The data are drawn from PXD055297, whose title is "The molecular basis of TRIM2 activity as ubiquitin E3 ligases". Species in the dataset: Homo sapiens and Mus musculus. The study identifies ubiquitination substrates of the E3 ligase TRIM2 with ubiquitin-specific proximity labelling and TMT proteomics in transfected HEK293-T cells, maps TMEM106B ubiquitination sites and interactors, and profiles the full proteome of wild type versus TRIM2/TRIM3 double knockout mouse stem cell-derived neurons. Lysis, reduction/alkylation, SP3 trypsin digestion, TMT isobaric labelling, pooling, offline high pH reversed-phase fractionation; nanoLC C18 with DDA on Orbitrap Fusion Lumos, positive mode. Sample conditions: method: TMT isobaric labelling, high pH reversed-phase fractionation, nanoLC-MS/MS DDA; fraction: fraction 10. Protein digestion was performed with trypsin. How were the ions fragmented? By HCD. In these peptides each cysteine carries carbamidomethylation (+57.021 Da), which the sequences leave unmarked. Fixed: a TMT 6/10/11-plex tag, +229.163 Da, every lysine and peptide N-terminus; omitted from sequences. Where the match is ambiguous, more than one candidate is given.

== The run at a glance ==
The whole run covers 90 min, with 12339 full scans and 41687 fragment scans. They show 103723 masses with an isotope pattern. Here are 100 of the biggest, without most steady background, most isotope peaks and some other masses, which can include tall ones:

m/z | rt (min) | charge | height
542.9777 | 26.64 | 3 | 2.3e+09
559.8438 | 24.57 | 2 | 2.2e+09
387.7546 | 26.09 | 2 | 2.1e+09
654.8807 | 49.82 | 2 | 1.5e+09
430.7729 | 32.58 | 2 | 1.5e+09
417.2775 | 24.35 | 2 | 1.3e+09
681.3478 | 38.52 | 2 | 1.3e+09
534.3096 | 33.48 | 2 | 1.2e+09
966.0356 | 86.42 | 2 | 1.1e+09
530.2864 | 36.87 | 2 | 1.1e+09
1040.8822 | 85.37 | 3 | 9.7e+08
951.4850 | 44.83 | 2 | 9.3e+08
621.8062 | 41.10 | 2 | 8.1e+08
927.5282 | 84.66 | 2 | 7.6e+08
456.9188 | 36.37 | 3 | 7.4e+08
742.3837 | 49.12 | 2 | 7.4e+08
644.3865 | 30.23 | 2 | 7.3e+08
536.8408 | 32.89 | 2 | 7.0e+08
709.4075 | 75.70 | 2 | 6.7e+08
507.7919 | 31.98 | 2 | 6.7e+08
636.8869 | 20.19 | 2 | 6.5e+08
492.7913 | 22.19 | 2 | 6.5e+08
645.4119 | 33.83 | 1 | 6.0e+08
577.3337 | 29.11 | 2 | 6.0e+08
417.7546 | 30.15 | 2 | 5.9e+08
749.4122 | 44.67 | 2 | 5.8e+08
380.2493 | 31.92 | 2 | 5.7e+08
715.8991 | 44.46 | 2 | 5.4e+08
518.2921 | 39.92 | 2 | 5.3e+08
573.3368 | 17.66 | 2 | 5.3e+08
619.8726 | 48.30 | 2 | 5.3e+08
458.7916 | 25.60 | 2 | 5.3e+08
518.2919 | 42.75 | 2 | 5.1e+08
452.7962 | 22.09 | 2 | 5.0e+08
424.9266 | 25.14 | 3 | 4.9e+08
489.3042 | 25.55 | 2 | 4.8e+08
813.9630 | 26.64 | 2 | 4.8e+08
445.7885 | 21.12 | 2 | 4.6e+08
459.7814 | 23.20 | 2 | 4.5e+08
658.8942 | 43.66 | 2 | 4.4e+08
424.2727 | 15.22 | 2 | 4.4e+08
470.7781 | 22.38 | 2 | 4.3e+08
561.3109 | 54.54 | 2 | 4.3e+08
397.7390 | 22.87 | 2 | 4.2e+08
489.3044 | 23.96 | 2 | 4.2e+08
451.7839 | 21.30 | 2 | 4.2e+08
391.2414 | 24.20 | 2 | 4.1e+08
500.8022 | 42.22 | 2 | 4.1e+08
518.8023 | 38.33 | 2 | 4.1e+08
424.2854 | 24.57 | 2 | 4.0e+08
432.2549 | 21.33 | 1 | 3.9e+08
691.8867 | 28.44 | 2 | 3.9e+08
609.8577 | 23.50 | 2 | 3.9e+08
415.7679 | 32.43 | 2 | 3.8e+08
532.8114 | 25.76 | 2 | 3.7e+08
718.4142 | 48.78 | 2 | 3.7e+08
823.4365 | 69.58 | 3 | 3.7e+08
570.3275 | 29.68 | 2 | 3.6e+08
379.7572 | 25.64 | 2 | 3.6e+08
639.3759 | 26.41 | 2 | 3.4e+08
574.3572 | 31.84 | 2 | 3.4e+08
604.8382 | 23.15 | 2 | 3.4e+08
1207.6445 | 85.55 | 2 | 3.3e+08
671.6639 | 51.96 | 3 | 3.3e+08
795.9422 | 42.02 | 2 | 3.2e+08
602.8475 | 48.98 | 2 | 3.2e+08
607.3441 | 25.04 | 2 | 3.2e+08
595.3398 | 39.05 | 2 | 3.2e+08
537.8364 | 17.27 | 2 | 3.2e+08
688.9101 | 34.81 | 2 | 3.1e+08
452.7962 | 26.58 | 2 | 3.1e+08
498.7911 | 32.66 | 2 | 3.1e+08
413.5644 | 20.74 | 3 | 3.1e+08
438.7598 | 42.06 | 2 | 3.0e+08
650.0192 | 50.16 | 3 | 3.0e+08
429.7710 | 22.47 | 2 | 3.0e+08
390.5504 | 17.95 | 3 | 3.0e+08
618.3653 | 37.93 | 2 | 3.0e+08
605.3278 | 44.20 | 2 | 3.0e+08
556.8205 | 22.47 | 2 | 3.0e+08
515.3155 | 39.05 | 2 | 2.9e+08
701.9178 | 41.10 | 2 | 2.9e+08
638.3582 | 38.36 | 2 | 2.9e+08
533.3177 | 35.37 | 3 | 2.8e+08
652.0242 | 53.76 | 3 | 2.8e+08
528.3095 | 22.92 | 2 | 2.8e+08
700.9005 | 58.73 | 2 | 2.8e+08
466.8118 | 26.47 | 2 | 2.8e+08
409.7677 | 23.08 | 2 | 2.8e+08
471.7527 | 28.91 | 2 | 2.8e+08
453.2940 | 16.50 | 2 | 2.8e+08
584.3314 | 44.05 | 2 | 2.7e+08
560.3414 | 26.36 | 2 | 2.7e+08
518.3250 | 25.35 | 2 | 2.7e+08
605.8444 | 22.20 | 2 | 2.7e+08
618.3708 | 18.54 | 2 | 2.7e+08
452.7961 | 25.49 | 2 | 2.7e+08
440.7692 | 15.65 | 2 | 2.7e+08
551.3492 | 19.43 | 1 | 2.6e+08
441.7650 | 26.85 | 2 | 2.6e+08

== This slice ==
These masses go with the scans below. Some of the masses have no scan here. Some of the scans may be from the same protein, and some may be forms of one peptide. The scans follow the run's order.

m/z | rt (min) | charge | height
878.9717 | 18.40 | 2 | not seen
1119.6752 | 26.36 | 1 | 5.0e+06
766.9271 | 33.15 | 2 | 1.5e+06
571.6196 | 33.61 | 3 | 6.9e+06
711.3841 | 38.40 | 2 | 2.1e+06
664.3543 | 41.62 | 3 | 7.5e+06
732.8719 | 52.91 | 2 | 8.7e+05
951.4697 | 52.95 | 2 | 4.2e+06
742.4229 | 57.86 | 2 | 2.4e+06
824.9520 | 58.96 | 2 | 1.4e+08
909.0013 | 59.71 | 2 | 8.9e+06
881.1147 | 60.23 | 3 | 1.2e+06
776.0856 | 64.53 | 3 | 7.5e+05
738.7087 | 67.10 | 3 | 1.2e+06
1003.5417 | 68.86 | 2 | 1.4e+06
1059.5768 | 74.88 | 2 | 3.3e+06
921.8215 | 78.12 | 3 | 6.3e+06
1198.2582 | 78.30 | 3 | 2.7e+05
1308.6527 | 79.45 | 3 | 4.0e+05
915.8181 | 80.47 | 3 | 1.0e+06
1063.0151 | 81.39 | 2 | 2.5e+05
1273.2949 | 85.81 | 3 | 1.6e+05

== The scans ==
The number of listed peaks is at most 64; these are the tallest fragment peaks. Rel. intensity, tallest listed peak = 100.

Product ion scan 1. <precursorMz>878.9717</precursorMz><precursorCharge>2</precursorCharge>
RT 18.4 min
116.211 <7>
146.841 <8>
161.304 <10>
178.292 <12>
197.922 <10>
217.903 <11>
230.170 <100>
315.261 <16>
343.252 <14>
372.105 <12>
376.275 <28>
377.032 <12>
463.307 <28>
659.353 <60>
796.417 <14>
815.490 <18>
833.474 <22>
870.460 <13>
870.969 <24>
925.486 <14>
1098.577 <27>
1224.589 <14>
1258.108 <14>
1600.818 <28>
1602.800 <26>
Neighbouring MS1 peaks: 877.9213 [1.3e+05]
Possible identities:
  LSNDHQQNQSK | confident
From: Histone-lysine N-methyltransferase KMT5B (Kmt5b, Q3U8K7)
Peak labels: 376.275 y1, 463.307 y2, 833.474 y5, 1098.577 y7, 343.252 b1, 659.353 b4, 796.417 b5, 315.261 a1, 870.460 p-NH3²⁺, 230.170 whole tag, 870.969 p-NH3²⁺ iso1

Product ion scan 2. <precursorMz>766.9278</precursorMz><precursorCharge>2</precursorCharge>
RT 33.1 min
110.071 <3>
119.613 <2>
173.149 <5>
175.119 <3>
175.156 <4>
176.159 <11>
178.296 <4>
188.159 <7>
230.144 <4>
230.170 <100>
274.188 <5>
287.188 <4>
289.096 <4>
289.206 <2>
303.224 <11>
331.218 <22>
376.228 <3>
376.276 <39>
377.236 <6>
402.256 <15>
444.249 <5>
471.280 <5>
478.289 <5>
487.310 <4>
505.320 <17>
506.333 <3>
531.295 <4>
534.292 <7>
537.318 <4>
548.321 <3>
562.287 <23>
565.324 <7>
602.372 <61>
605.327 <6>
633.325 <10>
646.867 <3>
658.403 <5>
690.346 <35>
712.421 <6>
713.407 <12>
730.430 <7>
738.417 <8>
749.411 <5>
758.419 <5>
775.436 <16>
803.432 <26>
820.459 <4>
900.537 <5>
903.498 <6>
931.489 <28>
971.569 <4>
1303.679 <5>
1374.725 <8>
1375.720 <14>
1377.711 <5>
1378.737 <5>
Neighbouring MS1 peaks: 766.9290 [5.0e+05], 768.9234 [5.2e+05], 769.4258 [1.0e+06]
Possible identities:
  TACAGIQPEK | confident
From: NAD-dependent malic enzyme, mitochondrial (Me2, Q99KE1)
Peak labels: 376.276 y1, 505.320 y2, 602.372 y3, 730.430 y4, 900.537 y6, 971.569 y7, 331.218 b1, 402.256 b2, 562.287 b3, 633.325 b4, 690.346 b5, 803.432 b6, 931.489 b7, 487.310 y2-H2O, 712.421 y4-H2O, 713.407 y4-NH3, 303.224 a1, 534.292 a3, 605.327 a4, 775.436 a6, 903.498 a7, 758.419 p-NH3²⁺, 289.096 int(CAG), 230.170 whole tag

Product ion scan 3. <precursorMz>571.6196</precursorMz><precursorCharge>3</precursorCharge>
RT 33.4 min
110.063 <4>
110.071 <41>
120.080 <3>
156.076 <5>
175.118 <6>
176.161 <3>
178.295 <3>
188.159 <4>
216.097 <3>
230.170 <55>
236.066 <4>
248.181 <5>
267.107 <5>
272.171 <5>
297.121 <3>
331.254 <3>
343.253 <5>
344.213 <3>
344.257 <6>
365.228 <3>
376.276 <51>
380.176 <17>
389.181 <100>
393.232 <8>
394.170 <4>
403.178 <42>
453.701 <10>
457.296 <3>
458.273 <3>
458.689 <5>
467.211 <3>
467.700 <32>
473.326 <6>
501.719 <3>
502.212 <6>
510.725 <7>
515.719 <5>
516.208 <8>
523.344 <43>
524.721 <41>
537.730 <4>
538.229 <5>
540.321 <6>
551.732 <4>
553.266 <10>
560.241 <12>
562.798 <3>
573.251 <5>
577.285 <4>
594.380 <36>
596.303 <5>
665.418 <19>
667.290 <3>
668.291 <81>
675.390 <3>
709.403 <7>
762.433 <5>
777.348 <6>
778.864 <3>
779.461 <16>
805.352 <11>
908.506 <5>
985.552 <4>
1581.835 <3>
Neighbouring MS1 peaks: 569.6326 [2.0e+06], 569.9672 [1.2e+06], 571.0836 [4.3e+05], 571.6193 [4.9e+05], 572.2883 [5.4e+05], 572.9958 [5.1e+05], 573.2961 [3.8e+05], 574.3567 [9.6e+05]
Possible identities:
  YCDHENAAFK | confident
From: Torsin-1A-interacting protein 1 (Tor1aip1, Q921T2) (or a close relative)
Peak labels: 376.276 y1, 523.344 y2, 594.380 y3, 665.418 y4, 779.461 y5, 908.506 y6, 393.232 b1, 553.266 b2, 668.291 b3, 805.352 b4, 403.178 b4²⁺, 467.700 b5²⁺, 524.721 b6²⁺, 560.241 b7²⁺, 762.433 y5-NH3, 394.170 b4-H2O²⁺, 458.689 b5-H2O²⁺, 515.719 b6-H2O²⁺, 516.208 b6-NH3²⁺, 551.732 b7-NH3²⁺, 267.107 int(HE), 110.071 immonium H, 120.080 immonium F, 230.170 whole tag

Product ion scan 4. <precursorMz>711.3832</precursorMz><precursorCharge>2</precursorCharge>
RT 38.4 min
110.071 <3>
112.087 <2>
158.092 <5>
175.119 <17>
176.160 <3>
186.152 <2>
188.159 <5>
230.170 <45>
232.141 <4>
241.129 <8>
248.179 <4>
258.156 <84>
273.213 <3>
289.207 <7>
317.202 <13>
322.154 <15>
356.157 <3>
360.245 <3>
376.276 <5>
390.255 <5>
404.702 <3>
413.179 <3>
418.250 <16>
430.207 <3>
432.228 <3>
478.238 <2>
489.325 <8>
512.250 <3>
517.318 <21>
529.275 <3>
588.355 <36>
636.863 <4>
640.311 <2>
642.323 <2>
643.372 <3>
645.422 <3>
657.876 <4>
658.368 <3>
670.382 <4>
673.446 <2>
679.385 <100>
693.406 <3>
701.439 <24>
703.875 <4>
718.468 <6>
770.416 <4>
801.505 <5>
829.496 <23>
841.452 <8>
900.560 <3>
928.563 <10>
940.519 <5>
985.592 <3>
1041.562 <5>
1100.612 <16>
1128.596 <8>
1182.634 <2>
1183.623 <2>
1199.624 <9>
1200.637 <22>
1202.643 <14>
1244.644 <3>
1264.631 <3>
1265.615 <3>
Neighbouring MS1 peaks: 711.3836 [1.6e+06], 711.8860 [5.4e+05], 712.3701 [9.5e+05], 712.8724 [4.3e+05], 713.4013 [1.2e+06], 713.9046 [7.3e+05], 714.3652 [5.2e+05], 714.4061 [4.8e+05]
Possible identities:
  STVALQVGDM[+15.9949]R | confident
From: Nicolin-1 (Nicn1, Q9CQM0)
Peak labels: 175.119 y1, 322.154 y2, 317.202 b1, 418.250 b2, 517.318 b3, 588.355 b4, 701.439 b5, 829.496 b6, 928.563 b7, 985.592 b8, 1100.612 b9, 158.092 y1-NH3, 258.156 y2-CH4SO, 430.207 y4-CH4SO, 529.275 y5-CH4SO, 770.416 y7-CH4SO, 841.452 y8-CH4SO, 940.519 y9-CH4SO, 1041.562 y10-CH4SO, 289.207 a1, 390.255 a2, 489.325 a3, 673.446 a5, 801.505 a6, 679.385 p-CH4SO²⁺, 112.087 immonium R-NH3, 230.170 whole tag

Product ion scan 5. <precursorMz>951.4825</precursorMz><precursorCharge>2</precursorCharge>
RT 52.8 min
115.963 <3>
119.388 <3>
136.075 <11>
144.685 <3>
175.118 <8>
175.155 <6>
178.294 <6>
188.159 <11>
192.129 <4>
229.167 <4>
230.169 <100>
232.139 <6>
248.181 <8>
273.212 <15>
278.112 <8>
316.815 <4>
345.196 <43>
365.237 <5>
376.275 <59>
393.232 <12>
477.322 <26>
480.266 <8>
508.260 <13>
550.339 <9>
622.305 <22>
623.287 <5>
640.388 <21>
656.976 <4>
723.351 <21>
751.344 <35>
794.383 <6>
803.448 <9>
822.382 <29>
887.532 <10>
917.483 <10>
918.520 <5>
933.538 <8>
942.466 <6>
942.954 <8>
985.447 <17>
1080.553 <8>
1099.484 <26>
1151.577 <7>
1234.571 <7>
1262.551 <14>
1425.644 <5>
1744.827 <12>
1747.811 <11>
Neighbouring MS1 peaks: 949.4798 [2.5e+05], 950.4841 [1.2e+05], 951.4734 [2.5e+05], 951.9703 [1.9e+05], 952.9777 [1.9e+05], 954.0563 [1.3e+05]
Possible identities: none found
A peptide near this m/z would explain some peaks: DYNEAYNYYTK [z=2] - 376.275 y1, 477.322 y2, 508.260 b2, 622.305 b3, 640.388 y3, 751.344 b4, 803.448 y4, 822.382 b5, 985.447 b6, 1080.553 y6, 1099.484 b7, 1262.551 b8

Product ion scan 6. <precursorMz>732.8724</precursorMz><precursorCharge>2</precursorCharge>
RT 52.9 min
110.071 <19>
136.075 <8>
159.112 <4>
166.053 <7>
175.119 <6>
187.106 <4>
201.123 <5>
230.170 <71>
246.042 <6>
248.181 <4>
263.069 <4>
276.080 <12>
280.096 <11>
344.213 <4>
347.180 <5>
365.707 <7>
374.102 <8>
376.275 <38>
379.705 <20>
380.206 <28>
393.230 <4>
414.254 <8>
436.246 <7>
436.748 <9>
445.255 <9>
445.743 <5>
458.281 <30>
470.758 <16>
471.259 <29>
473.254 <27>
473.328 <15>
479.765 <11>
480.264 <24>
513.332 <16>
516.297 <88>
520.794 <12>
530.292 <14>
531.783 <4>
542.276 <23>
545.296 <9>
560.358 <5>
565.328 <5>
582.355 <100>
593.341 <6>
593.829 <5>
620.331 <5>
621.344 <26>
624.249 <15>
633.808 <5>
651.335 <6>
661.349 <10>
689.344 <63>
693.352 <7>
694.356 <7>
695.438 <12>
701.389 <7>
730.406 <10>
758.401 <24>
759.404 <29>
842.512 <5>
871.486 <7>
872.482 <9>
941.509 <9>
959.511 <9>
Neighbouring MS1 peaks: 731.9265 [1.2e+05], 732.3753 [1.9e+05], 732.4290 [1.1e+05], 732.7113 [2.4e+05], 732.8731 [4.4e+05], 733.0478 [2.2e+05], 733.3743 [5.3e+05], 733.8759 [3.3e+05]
Possible identities:
  LDYHISVQNM[+15.9949] | confident
From: ATP synthase peripheral stalk subunit b, mitochondrial (Atp5pb, Q9CQQ7)
Peak labels: 166.053 y1, 280.096 y2, 458.281 b2, 621.344 b3, 758.401 b4, 871.486 b5, 436.246 b5²⁺, 479.765 b6²⁺, 263.069 y2-NH3, 470.758 b6-H2O²⁺, 730.406 a4, 110.071 immonium H, 136.075 immonium Y, 230.170 whole tag

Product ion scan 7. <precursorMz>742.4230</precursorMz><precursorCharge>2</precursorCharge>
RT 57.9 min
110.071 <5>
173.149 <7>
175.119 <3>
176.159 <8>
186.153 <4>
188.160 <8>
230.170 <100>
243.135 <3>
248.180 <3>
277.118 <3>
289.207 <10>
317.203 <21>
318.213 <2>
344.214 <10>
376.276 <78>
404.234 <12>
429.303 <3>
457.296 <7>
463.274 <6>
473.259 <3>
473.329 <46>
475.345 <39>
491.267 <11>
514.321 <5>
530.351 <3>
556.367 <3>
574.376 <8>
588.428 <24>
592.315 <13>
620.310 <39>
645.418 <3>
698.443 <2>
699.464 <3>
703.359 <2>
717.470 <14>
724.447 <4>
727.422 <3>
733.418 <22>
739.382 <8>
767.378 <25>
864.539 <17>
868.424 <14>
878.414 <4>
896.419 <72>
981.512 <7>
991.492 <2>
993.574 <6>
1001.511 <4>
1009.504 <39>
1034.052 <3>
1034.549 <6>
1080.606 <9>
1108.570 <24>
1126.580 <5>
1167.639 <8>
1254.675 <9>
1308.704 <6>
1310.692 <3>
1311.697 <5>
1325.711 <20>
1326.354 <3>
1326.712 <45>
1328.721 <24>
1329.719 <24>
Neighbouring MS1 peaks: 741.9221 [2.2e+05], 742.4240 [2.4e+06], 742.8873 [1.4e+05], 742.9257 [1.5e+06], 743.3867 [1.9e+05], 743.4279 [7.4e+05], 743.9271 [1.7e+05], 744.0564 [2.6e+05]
Possible identities:
  SSSEFEIVK | confident
From: Alpha-centractin (Actr1a, P61164)
Peak labels: 376.276 y1, 475.345 y2, 588.428 y3, 717.470 y4, 864.539 y5, 993.574 y6, 1080.606 y7, 1167.639 y8, 317.203 b1, 404.234 b2, 491.267 b3, 620.310 b4, 767.378 b5, 896.419 b6, 1009.504 b7, 1108.570 b8, 699.464 y4-H2O, 473.259 b3-H2O, 878.414 b6-H2O, 991.492 b7-H2O, 289.207 a1, 463.274 a3, 592.315 a4, 739.382 a5, 868.424 a6, 981.512 a7, 733.418 p-H2O²⁺, 243.135 int(EI), 277.118 int(EF), 230.170 whole tag

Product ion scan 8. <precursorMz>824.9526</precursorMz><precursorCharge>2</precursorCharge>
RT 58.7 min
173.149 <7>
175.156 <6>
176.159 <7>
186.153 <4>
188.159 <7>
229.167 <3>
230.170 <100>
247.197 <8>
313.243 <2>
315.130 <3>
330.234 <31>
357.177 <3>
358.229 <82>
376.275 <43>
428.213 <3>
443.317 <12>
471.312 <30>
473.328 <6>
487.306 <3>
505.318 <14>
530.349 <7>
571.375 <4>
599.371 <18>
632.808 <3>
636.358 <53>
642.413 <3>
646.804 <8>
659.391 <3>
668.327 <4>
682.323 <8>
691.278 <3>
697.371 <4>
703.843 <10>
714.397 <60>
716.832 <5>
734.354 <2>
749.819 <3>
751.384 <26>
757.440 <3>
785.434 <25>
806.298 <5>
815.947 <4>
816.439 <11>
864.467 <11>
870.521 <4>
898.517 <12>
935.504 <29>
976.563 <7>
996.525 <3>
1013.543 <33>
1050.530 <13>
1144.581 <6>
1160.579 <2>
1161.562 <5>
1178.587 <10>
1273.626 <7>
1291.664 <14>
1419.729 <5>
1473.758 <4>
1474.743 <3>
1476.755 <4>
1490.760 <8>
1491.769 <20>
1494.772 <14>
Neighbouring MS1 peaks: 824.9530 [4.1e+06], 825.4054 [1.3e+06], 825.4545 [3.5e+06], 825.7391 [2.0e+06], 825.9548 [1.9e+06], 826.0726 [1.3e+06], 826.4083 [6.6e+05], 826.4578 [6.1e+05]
Possible identities:
  QIQDAIDMEK | confident
From: ATP synthase peripheral stalk subunit b, mitochondrial (Atp5pb, Q9CQQ7)
Peak labels: 376.275 y1, 505.318 y2, 636.358 y3, 751.384 y4, 864.467 y5, 935.504 y6, 1050.530 y7, 1178.587 y8, 1291.664 y9, 358.229 b1, 471.312 b2, 599.371 b3, 714.397 b4, 785.434 b5, 898.517 b6, 1013.543 b7, 1144.581 b8, 1273.626 b9, 487.306 y2-H2O, 734.354 y4-NH3, 1160.579 y8-H2O, 1161.562 y8-NH3, 697.371 b4-NH3, 996.525 b7-NH3, 330.234 a1, 443.317 a2, 571.375 a3, 757.440 a5, 870.521 a6, 815.947 p-H2O²⁺, 816.439 p-NH3²⁺, 315.130 int(QDA), 357.177 int(IQD), 428.213 int(IQDA), 230.170 whole tag

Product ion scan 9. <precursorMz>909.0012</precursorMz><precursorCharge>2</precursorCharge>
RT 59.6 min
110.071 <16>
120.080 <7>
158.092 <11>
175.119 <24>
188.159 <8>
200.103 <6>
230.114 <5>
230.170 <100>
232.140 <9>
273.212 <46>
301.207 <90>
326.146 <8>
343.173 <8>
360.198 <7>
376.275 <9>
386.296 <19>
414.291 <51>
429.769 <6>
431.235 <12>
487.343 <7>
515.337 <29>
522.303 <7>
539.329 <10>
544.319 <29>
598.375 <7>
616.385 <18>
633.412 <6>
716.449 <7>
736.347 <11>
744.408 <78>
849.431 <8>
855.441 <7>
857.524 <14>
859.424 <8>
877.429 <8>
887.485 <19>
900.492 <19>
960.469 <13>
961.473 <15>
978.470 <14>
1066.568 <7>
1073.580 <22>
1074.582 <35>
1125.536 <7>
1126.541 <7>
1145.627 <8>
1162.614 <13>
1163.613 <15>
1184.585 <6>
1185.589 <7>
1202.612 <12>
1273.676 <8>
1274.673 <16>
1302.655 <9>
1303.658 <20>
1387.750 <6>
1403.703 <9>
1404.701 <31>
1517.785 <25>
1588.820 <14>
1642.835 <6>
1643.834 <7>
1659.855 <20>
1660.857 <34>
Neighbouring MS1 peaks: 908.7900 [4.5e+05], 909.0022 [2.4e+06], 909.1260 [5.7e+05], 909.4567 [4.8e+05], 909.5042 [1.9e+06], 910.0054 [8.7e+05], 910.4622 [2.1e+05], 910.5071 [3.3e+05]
Possible identities:
  ALTTQLTDAELAQGR | confident
From: NAD-dependent malic enzyme, mitochondrial (Me2, Q99KE1)
Peak labels: 175.119 y1, 232.140 y2, 360.198 y3, 431.235 y4, 544.319 y5, 859.424 y8, 960.469 y9, 1302.655 y12, 1403.703 y13, 301.207 b1, 414.291 b2, 515.337 b3, 616.385 b4, 857.524 b6, 1273.676 b10, 158.092 y1-NH3, 343.173 y3-NH3, 1184.585 y11-NH3, 598.375 b4-H2O, 273.212 a1, 386.296 a2, 487.343 a3, 900.492 p-NH3²⁺, 200.103 int(AQ), 230.114 int(TQ), 230.170 whole tag, 961.473 y9 iso1, 1185.589 y11-NH3 iso1

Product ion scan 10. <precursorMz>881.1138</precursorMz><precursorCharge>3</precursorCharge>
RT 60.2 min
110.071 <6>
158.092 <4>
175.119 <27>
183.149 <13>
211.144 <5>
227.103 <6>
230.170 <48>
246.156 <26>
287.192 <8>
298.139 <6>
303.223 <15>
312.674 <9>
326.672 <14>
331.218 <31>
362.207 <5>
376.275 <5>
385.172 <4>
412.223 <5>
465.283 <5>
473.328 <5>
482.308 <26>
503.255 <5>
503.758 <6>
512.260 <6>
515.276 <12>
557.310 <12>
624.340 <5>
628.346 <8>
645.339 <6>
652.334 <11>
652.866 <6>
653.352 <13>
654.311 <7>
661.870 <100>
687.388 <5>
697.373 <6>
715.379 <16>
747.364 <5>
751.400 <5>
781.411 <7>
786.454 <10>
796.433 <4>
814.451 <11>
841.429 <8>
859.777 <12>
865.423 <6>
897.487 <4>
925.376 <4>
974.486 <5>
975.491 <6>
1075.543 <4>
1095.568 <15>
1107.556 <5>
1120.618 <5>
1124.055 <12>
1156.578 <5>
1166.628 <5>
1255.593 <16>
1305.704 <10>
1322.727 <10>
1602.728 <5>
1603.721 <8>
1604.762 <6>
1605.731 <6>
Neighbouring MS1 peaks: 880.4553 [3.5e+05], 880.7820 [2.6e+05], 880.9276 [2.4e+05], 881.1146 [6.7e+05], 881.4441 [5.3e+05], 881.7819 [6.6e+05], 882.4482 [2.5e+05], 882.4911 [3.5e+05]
Possible identities:
  TPEASVM[+15.9949]NEDPISNLCRPPLR | confident
From: Torsin-1A-interacting protein 1 (Tor1aip1, Q921T2)
Peak labels: 175.119 y1, 482.308 y4, 1322.727 y11, 661.870 y11²⁺, 1107.556 y19²⁺, 331.218 b1, 557.310 b3, 628.346 b4, 715.379 b5, 814.451 b6, 1075.543 b8, 158.092 y1-NH3, 465.283 y4-NH3, 781.411 y6-NH3, 1095.568 y9-NH3, 1305.704 y11-NH3, 652.866 y11-H2O²⁺, 653.352 y11-NH3²⁺, 697.373 b5-H2O, 796.433 b6-H2O, 897.487 b7-CH4SO, 1255.593 b10-CH4SO, 303.223 a1, 687.388 a5, 786.454 a6, 859.777 p-CH4SO³⁺, 183.149 int(PI-CO), 211.144 int(PI), 227.103 int(PE), 298.139 int(PEA), 385.172 int(PEAS), 230.170 whole tag

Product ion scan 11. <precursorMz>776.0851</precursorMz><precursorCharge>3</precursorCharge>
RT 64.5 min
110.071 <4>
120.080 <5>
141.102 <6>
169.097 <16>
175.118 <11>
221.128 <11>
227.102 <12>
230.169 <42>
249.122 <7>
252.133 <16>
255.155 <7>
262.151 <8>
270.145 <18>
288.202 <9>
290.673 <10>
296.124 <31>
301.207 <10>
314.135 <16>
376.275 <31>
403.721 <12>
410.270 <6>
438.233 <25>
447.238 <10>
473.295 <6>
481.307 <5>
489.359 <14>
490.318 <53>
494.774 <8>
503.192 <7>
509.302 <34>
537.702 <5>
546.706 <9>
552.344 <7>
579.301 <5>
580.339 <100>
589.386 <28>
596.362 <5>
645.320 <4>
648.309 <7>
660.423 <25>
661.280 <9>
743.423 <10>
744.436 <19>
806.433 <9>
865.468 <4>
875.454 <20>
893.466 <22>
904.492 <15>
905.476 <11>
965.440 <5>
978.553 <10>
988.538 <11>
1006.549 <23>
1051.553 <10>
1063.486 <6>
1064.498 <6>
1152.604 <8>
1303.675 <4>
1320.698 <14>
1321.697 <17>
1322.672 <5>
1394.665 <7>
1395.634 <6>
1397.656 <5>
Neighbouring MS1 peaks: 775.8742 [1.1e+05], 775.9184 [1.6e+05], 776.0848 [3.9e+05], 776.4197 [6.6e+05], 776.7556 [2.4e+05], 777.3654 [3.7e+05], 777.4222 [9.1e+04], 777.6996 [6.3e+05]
Possible identities:
  AHAAPESIPATFEDAVNK | confident
From: NAD-dependent malic enzyme, mitochondrial (Me2, Q99KE1)
Peak labels: 376.275 y1, 490.318 y2, 589.386 y3, 660.423 y4, 904.492 y6, 1051.553 y7, 1152.604 y8, 1320.698 y10, 301.207 b1, 509.302 b3, 255.155 b3²⁺, 580.339 b4, 290.673 b4²⁺, 806.433 b6, 403.721 b6²⁺, 893.466 b7, 447.238 b7²⁺, 1006.549 b8, 473.295 y2-NH3, 1303.675 y10-NH3, 875.454 b7-H2O, 438.233 b7-H2O²⁺, 988.538 b8-H2O, 494.774 b8-H2O²⁺, 410.270 a2, 481.307 a3, 552.344 a4, 865.468 a7, 978.553 a8, 141.102 int(AP-CO), 169.097 int(AP), 221.128 int(TF-CO), 227.102 int(PE), 249.122 int(TF), 252.133 int(PAT-H2O), 270.145 int(PAT), 296.124 int(PES-H2O), 314.135 int(PES), 661.280 int(PATFED), 110.071 immonium H, 120.080 immonium F, 230.169 whole tag, 1321.697 y10 iso1

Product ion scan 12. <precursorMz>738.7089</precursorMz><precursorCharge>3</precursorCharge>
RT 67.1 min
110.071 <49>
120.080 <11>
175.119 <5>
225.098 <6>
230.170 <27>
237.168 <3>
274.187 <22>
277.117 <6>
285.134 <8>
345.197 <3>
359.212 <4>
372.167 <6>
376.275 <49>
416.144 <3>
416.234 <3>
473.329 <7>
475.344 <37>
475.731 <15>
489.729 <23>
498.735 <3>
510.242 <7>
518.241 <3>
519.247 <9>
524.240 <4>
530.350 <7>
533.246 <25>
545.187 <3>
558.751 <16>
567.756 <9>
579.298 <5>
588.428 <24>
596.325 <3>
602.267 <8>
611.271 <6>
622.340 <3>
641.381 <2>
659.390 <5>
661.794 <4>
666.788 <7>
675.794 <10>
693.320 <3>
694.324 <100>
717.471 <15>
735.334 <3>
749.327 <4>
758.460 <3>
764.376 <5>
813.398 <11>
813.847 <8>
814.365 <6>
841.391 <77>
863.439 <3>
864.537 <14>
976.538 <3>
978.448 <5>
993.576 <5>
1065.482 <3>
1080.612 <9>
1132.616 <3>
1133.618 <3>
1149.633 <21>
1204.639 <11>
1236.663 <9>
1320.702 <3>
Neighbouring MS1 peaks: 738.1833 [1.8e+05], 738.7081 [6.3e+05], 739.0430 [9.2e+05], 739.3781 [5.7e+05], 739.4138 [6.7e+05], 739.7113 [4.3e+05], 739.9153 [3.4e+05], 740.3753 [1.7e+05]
Relative to scan 7, the neutral mass is about 730.27 Da heavier. Recurring here: scan 7's y1, y2, y3, y4, y5, y6 and y7.
Possible identities:
  EGYDFHSS[-18.0106]SEFEIVK | probable
From: Alpha-centractin (Actr1a, P61164)
Peak labels: 376.275 y1, 475.344 y2, 588.428 y3, 717.471 y4, 864.537 y5, 993.576 y6, 1080.612 y7, 1149.633 y8, 1236.663 y9, 359.212 b1, 416.234 b2, 579.298 b3, 694.324 b4, 841.391 b5, 978.448 b6, 489.729 b6²⁺, 1065.482 b7, 533.246 b7²⁺, 567.756 b8²⁺, 611.271 b9²⁺, 675.794 b10²⁺, 749.327 b11²⁺, 813.847 b12²⁺, 1132.616 y8-NH3, 524.240 b7-H2O²⁺, 558.751 b8-H2O²⁺, 602.267 b9-H2O²⁺, 666.788 b10-H2O²⁺, 813.398 a5, 225.098 int(HS), 277.117 int(EF), 285.134 int(FH), 372.167 int(FHS), 519.247 int(EFEI), 110.071 immonium H, 120.080 immonium F, 230.170 whole tag, 1133.618 y8-NH3 iso1

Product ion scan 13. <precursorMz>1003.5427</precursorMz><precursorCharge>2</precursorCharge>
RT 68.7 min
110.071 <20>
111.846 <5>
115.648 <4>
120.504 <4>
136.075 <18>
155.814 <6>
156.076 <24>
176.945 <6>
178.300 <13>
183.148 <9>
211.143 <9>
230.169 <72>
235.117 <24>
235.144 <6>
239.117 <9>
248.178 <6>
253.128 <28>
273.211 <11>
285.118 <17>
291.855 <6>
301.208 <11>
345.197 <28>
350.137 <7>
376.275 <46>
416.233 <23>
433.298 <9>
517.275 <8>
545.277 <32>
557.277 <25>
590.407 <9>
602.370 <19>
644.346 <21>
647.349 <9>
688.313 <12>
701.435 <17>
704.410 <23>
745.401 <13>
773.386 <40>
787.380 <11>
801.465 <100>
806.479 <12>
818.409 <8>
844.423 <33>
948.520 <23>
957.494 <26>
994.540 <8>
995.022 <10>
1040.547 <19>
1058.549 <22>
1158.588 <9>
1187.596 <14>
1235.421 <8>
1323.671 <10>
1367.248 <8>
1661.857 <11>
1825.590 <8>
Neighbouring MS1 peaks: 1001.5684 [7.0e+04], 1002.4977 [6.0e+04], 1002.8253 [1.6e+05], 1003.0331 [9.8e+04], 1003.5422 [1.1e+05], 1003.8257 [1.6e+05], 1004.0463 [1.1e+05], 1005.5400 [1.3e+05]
Possible identities:
  ADEVEALTFPPSSGK | confident
From: Striatin (Strn, O55106)
Peak labels: 376.275 y1, 433.298 y2, 704.410 y5, 801.465 y6, 948.520 y7, 301.208 b1, 416.233 b2, 545.277 b3, 644.346 b4, 773.386 b5, 844.423 b6, 957.494 b7, 1058.549 b8, 1040.547 b8-H2O, 1187.596 b9-H2O, 273.211 a1, 517.275 a3, 994.540 p-H2O²⁺, 995.022 p-NH3²⁺, 230.169 whole tag

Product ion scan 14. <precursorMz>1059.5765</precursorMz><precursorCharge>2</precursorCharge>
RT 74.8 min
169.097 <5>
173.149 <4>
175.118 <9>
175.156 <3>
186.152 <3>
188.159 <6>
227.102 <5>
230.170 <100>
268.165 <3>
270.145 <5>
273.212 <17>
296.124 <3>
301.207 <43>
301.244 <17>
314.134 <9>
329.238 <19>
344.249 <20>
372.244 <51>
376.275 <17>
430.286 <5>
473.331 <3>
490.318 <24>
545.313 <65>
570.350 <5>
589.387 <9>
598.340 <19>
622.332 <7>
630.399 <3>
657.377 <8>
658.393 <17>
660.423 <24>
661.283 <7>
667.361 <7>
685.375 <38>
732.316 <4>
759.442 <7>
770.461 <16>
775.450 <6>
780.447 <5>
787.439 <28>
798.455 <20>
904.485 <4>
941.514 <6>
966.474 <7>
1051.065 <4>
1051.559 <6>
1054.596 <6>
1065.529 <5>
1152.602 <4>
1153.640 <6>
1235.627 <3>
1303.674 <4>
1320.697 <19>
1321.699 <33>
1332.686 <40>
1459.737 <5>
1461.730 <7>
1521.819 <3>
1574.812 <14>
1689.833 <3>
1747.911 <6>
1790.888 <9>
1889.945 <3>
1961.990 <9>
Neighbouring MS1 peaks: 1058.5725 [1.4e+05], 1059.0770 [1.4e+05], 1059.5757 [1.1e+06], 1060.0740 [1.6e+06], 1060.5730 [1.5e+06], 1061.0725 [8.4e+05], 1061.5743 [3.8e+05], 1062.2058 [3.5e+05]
Relative to scan 11, this peptide measures about 208.10 Da lighter. Recurring here: scan 11's y1, y2, y3, y4, y6, y7, y8 and y10. Moved by the same mass: scan 11's b4 to 372.244 (b2 here), b6 to 598.340 (b4 here), b7 to 685.375 (b5 here), b8 to 798.455 (b6 here).
Possible identities:
  AAPESIPATFEDAVNK | confident
From: NAD-dependent malic enzyme, mitochondrial (Me2, Q99KE1)
Peak labels: 376.275 y1, 490.318 y2, 589.387 y3, 660.423 y4, 775.450 y5, 904.485 y6, 1051.559 y7, 1152.602 y8, 1320.697 y10, 301.207 b1, 372.244 b2, 598.340 b4, 685.375 b5, 798.455 b6, 1303.674 y10-NH3, 667.361 b5-H2O, 780.447 b6-H2O, 273.212 a1, 344.249 a2, 657.377 a5, 770.461 a6, 1051.065 p-NH3²⁺, 270.145 int(PAT), 296.124 int(PES-H2O), 314.134 int(PES), 661.283 int(PATFED), 230.170 whole tag

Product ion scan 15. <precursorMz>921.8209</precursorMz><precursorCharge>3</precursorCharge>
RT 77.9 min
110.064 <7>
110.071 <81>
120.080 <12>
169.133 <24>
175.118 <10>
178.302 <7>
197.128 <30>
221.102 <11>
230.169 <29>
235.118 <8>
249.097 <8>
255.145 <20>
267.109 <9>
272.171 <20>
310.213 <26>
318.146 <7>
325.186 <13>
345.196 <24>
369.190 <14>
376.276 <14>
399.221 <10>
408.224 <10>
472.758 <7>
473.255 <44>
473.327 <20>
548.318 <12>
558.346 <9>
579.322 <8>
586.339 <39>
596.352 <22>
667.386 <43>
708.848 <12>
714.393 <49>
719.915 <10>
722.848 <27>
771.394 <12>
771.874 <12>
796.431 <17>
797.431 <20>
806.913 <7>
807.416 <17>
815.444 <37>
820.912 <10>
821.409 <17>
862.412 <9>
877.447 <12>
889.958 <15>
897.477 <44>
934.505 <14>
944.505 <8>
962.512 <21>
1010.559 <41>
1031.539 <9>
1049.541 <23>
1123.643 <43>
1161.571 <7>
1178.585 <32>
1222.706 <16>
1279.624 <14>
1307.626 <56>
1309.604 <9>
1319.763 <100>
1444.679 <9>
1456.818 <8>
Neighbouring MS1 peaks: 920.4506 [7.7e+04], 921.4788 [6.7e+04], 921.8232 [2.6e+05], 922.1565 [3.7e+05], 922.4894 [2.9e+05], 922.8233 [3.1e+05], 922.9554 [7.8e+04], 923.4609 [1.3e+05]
Possible identities:
  DQLQTFSEEHPVLLTEAPLNPR | confident
From: Alpha-centractin (Actr1a, P61164)
Peak labels: 175.118 y1, 272.171 y2, 596.352 y5, 667.386 y6, 796.431 y7, 897.477 y8, 1010.559 y9, 1123.643 y10, 1222.706 y11, 1319.763 y12, 1456.818 y13, 345.196 b1, 473.255 b2, 586.339 b3, 714.393 b4, 815.444 b5, 962.512 b6, 1049.541 b7, 1178.585 b8, 1307.626 b9, 1444.679 b10, 722.848 b10²⁺, 820.912 b12²⁺, 877.447 b13²⁺, 255.145 y2-NH3, 369.190 y3-NH3, 579.322 y5-NH3, 719.915 y13-H2O²⁺, 797.431 b5-H2O, 944.505 b6-H2O, 1031.539 b7-H2O, 558.346 a3, 1279.624 a9, 169.133 int(PV-CO), 197.128 int(PV), 235.118 int(HP), 249.097 int(EH-H2O), 267.109 int(EH), 310.213 int(PVL), 325.186 int(PLN), 110.071 immonium H, 120.080 immonium F, 230.169 whole tag, 821.409 b12²⁺ iso1

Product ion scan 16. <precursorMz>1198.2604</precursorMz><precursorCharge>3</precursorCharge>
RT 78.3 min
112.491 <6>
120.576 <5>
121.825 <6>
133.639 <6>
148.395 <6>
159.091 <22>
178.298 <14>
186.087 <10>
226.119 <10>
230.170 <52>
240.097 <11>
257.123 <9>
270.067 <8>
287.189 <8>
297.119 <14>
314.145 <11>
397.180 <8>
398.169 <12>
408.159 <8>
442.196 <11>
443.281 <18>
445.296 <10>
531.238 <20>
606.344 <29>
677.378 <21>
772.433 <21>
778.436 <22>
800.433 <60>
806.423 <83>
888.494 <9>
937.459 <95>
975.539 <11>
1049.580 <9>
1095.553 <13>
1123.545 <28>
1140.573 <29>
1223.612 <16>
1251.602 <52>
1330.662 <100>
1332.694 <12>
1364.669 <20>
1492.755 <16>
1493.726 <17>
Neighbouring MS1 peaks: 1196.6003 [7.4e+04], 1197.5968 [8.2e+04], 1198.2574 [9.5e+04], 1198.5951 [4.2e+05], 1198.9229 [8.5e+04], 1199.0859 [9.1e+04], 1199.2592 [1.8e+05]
Possible identities:
  GGVYAEMWQLQQQGQETVPEESKPQDTA | confident
From: ATP-binding cassette sub-family B member 6 (Abcb6, Q9DC29)
Peak labels: 531.238 y5, 888.494 y6, 975.539 y7, 1330.662 y10, 287.189 b1, 443.281 b3, 606.344 b4, 677.378 b5, 806.423 b6, 937.459 b7, 1123.545 b8, 1251.602 b9, 1364.669 b10, 1492.755 b11, 1095.553 a8, 1223.612 a9, 186.087 int(QG), 226.119 int(PQ), 257.123 int(QQ), 314.145 int(QQG), 445.296 int(SK), 800.433 int(PEESK), 159.091 immonium W, 230.170 whole tag

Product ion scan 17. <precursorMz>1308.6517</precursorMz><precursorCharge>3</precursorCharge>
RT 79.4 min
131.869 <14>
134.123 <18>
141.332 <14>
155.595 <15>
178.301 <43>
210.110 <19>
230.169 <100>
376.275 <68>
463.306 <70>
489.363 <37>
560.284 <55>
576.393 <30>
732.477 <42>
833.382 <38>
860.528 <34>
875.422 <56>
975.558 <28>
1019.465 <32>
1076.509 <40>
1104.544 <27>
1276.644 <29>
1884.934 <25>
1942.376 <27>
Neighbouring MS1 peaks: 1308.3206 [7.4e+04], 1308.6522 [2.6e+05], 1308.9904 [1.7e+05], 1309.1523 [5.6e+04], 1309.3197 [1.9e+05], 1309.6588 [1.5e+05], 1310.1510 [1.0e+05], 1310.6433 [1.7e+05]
Possible identities:
  SAGDGTDWEKEDQCLTPEAWNVDQGVISK picked at isotope +1 | probable
From: Striatin (Strn, O55106)
Peak labels: 376.275 y1, 463.306 y2, 576.393 y3, 732.477 y5, 860.528 y6, 975.558 y7, 560.284 b4, 833.382 b7, 1019.465 b8, 875.422 b12²⁺, 230.169 whole tag

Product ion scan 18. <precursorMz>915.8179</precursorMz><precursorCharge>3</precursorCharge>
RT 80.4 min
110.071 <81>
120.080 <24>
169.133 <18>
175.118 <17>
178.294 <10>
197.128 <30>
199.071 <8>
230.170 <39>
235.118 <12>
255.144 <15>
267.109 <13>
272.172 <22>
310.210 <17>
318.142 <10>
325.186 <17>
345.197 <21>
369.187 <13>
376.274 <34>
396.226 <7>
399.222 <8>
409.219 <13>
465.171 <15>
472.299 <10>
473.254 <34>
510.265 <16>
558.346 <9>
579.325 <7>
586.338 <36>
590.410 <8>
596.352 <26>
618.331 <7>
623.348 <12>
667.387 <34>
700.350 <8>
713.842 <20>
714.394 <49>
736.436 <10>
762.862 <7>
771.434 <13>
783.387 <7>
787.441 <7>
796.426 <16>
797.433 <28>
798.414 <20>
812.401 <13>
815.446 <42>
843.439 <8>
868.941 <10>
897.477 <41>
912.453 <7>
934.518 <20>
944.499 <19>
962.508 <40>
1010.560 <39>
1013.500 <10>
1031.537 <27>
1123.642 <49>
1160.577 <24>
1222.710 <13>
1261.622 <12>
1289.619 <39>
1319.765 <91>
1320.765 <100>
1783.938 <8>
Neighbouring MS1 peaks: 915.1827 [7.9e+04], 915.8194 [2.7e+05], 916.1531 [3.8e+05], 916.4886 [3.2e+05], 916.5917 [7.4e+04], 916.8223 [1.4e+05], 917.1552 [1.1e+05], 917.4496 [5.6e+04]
Against scan 15, this peptide measures about 18.01 Da lighter. The peaks in common include that scan's y5, y6, y7, y8, y9, y10, y11 and y12. Shifted by that mass, divided by the ion's charge: that scan's b7 to 1031.537, b8 to 1160.577, b9 to 1289.619, b10²⁺ to 713.842.
Possible identities:
  DQLQTFS[-18.0106]EEHPVLLTEAPLNPR | probable
From: Alpha-centractin (Actr1a, P61164)
Peak labels: 175.118 y1, 272.172 y2, 596.352 y5, 667.387 y6, 796.426 y7, 897.477 y8, 1010.560 y9, 1123.642 y10, 1222.710 y11, 1319.765 y12, 1783.938 y16, 345.197 b1, 473.254 b2, 586.338 b3, 714.394 b4, 815.446 b5, 962.508 b6, 1031.537 b7, 1160.577 b8, 1289.619 b9, 713.842 b10²⁺, 255.144 y2-NH3, 369.187 y3-NH3, 579.325 y5-NH3, 797.433 b5-H2O, 798.414 b5-NH3, 944.499 b6-H2O, 558.346 a3, 934.518 a6, 1261.622 a9, 169.133 int(PV-CO), 197.128 int(PV), 199.071 int(S[-18.0106]E), 235.118 int(HP), 267.109 int(EH), 310.210 int(PVL), 318.142 int(TFS[-18.0106]), 325.186 int(PLN), 396.226 int(APLN), 465.171 int(S[-18.0106]EEH), 110.071 immonium H, 120.080 immonium F, 230.170 whole tag, 1320.765 y12 iso1

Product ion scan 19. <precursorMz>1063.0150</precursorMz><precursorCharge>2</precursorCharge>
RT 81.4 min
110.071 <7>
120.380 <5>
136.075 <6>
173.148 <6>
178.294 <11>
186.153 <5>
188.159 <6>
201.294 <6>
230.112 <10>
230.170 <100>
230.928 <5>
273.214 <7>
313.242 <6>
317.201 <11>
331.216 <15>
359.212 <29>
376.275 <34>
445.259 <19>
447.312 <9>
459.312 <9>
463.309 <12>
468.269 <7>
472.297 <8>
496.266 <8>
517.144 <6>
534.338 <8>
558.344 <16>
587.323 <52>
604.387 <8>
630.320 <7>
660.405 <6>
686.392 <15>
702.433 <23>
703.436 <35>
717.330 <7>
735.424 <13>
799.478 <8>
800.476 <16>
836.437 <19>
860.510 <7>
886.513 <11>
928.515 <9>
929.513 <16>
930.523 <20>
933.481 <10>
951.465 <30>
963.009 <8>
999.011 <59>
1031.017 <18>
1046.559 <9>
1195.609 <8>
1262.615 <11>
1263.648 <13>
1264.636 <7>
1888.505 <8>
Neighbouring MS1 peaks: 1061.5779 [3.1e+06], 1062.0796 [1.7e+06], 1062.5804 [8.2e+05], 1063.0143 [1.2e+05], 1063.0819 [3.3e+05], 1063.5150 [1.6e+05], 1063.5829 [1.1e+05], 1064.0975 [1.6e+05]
Possible identities:
  SQLYDDLM[+15.9949]DEFM[+15.9949]K | likely
From: NAD-dependent malic enzyme, mitochondrial (Me2, Q99KE1), if the peptide is right
Peak labels: 376.275 y1, 317.201 b1, 445.259 b2, 558.344 b3, 836.437 b5, 951.465 b6, 459.312 y2-CH4SO, 735.424 y4-CH4SO, 1262.615 b9-CH4SO, 1031.017 p-CH4SO²⁺, 136.075 immonium Y, 230.170 whole tag

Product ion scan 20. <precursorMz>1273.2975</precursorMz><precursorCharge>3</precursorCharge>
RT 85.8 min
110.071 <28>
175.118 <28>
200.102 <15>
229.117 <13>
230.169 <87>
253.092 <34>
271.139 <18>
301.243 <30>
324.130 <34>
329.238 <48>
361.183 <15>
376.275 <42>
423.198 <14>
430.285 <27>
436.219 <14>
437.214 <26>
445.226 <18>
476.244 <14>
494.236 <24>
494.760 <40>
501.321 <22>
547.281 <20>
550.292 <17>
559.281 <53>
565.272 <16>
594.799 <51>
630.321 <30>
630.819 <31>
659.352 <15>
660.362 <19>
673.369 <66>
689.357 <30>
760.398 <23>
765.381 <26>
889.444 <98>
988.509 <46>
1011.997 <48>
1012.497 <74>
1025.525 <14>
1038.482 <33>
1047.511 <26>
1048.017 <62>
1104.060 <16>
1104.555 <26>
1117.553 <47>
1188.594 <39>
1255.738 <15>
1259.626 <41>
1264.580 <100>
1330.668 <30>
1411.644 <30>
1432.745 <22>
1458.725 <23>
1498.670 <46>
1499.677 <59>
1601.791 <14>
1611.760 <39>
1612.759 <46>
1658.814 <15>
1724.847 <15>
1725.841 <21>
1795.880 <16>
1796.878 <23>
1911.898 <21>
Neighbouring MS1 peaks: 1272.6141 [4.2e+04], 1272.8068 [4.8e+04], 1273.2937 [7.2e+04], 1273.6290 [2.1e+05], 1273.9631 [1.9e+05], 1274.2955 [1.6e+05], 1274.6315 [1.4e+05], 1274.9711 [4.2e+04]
Possible identities:
  VTAGDSEVEAAAQAAGIHDAILSFPEGYETQVGER | confident
From: ATP-binding cassette sub-family B member 6 (Abcb6, Q9DC29)
Peak labels: 175.118 y1, 361.183 y3, 689.357 y6, 1038.482 y9, 1264.580 y11, 1411.644 y12, 1498.670 y13, 1611.760 y14, 1724.847 y15, 1795.880 y16, 329.238 b1, 430.285 b2, 501.321 b3, 673.369 b5, 760.398 b6, 889.444 b7, 988.509 b8, 1117.553 b9, 1188.594 b10, 1259.626 b11, 1330.668 b12, 1458.725 b13, 1011.997 b19²⁺, 1047.511 b20²⁺, 1104.060 b21²⁺, 301.243 a1, 200.102 int(AQ), 229.117 int(EV), 253.092 int(HD), 271.139 int(AAQ), 324.130 int(HDA), 423.198 int(GIHD), 437.214 int(IHDA), 110.071 immonium H, 230.169 whole tag, 1012.497 b19²⁺ iso1, 1048.017 b20²⁺ iso1, 1104.555 b21²⁺ iso1, 1499.677 y13 iso1, 1612.759 y14 iso1, 1725.841 y15 iso1, 1796.878 y16 iso1

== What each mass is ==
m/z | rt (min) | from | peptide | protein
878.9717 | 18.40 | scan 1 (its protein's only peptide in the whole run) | LSNDHQQNQSK | Kmt5b (rests on one peptide)
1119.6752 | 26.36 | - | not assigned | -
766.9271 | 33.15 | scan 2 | TACAGIQPEK | Me2
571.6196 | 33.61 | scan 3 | YCDHENAAFK | Tor1aip1 (or a close relative)
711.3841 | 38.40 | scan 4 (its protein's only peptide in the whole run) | STVALQVGDM[+15.9949]R | Nicn1 (rests on one peptide)
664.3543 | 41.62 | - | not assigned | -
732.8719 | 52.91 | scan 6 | LDYHISVQNM[+15.9949] | Atp5pb
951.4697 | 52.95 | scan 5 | not assigned | -
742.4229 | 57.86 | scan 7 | SSSEFEIVK | Actr1a
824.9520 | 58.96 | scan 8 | QIQDAIDMEK | Atp5pb
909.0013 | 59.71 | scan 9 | ALTTQLTDAELAQGR | Me2
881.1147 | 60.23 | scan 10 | TPEASVM[+15.9949]NEDPISNLCRPPLR | Tor1aip1
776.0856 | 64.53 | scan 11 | AHAAPESIPATFEDAVNK | Me2
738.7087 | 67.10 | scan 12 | EGYDFHSS[-18.0106]SEFEIVK | Actr1a
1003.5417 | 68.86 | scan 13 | ADEVEALTFPPSSGK | Strn
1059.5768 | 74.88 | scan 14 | AAPESIPATFEDAVNK | Me2
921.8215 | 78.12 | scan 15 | DQLQTFSEEHPVLLTEAPLNPR | Actr1a
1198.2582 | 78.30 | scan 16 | GGVYAEMWQLQQQGQETVPEESKPQDTA | Abcb6
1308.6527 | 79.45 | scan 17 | SAGDGTDWEKEDQCLTPEAWNVDQGVISK picked at isotope +1 | Strn
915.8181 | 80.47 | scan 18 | DQLQTFS[-18.0106]EEHPVLLTEAPLNPR | Actr1a
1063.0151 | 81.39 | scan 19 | SQLYDDLM[+15.9949]DEFM[+15.9949]K (uncertain) | Me2, if the peptide is right
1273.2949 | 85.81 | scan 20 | VTAGDSEVEAAAQAAGIHDAILSFPEGYETQVGER | Abcb6

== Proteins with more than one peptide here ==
- Scans 2, 9, 11 and 14: 4 peptides of NAD-dependent malic enzyme, mitochondrial (Me2, Q99KE1). These scans cover residues 188-197, 366-383 and 497-511 of its 589 residues. Scan 19 may belong here too.
- Scans 3 and 10: 2 peptides of Torsin-1A-interacting protein 1 (Tor1aip1, Q921T2). These scans cover residues 180-200 and 507-516 of its 595 residues. 1 of the peptides could also come from a close relative.
- Scans 6 and 8: 2 peptides of ATP synthase peripheral stalk subunit b, mitochondrial (Atp5pb, Q9CQQ7). These scans cover residues 145-154 and 197-206 of its 256 residues.
- Scans 7, 12, 15 and 18: 3 peptides of Alpha-centractin (Actr1a, P61164). These scans cover residues 97-118 and 201-215 of its 376 residues.
- Scans 13 and 17: 2 peptides of Striatin (Strn, O55106). These scans cover residues 303-331 and 393-407 of its 780 residues.
- Scans 16 and 20: 2 peptides of ATP-binding cassette sub-family B member 6 (Abcb6, Q9DC29). These scans cover residues 689-723 and 815-842 of its 842 residues.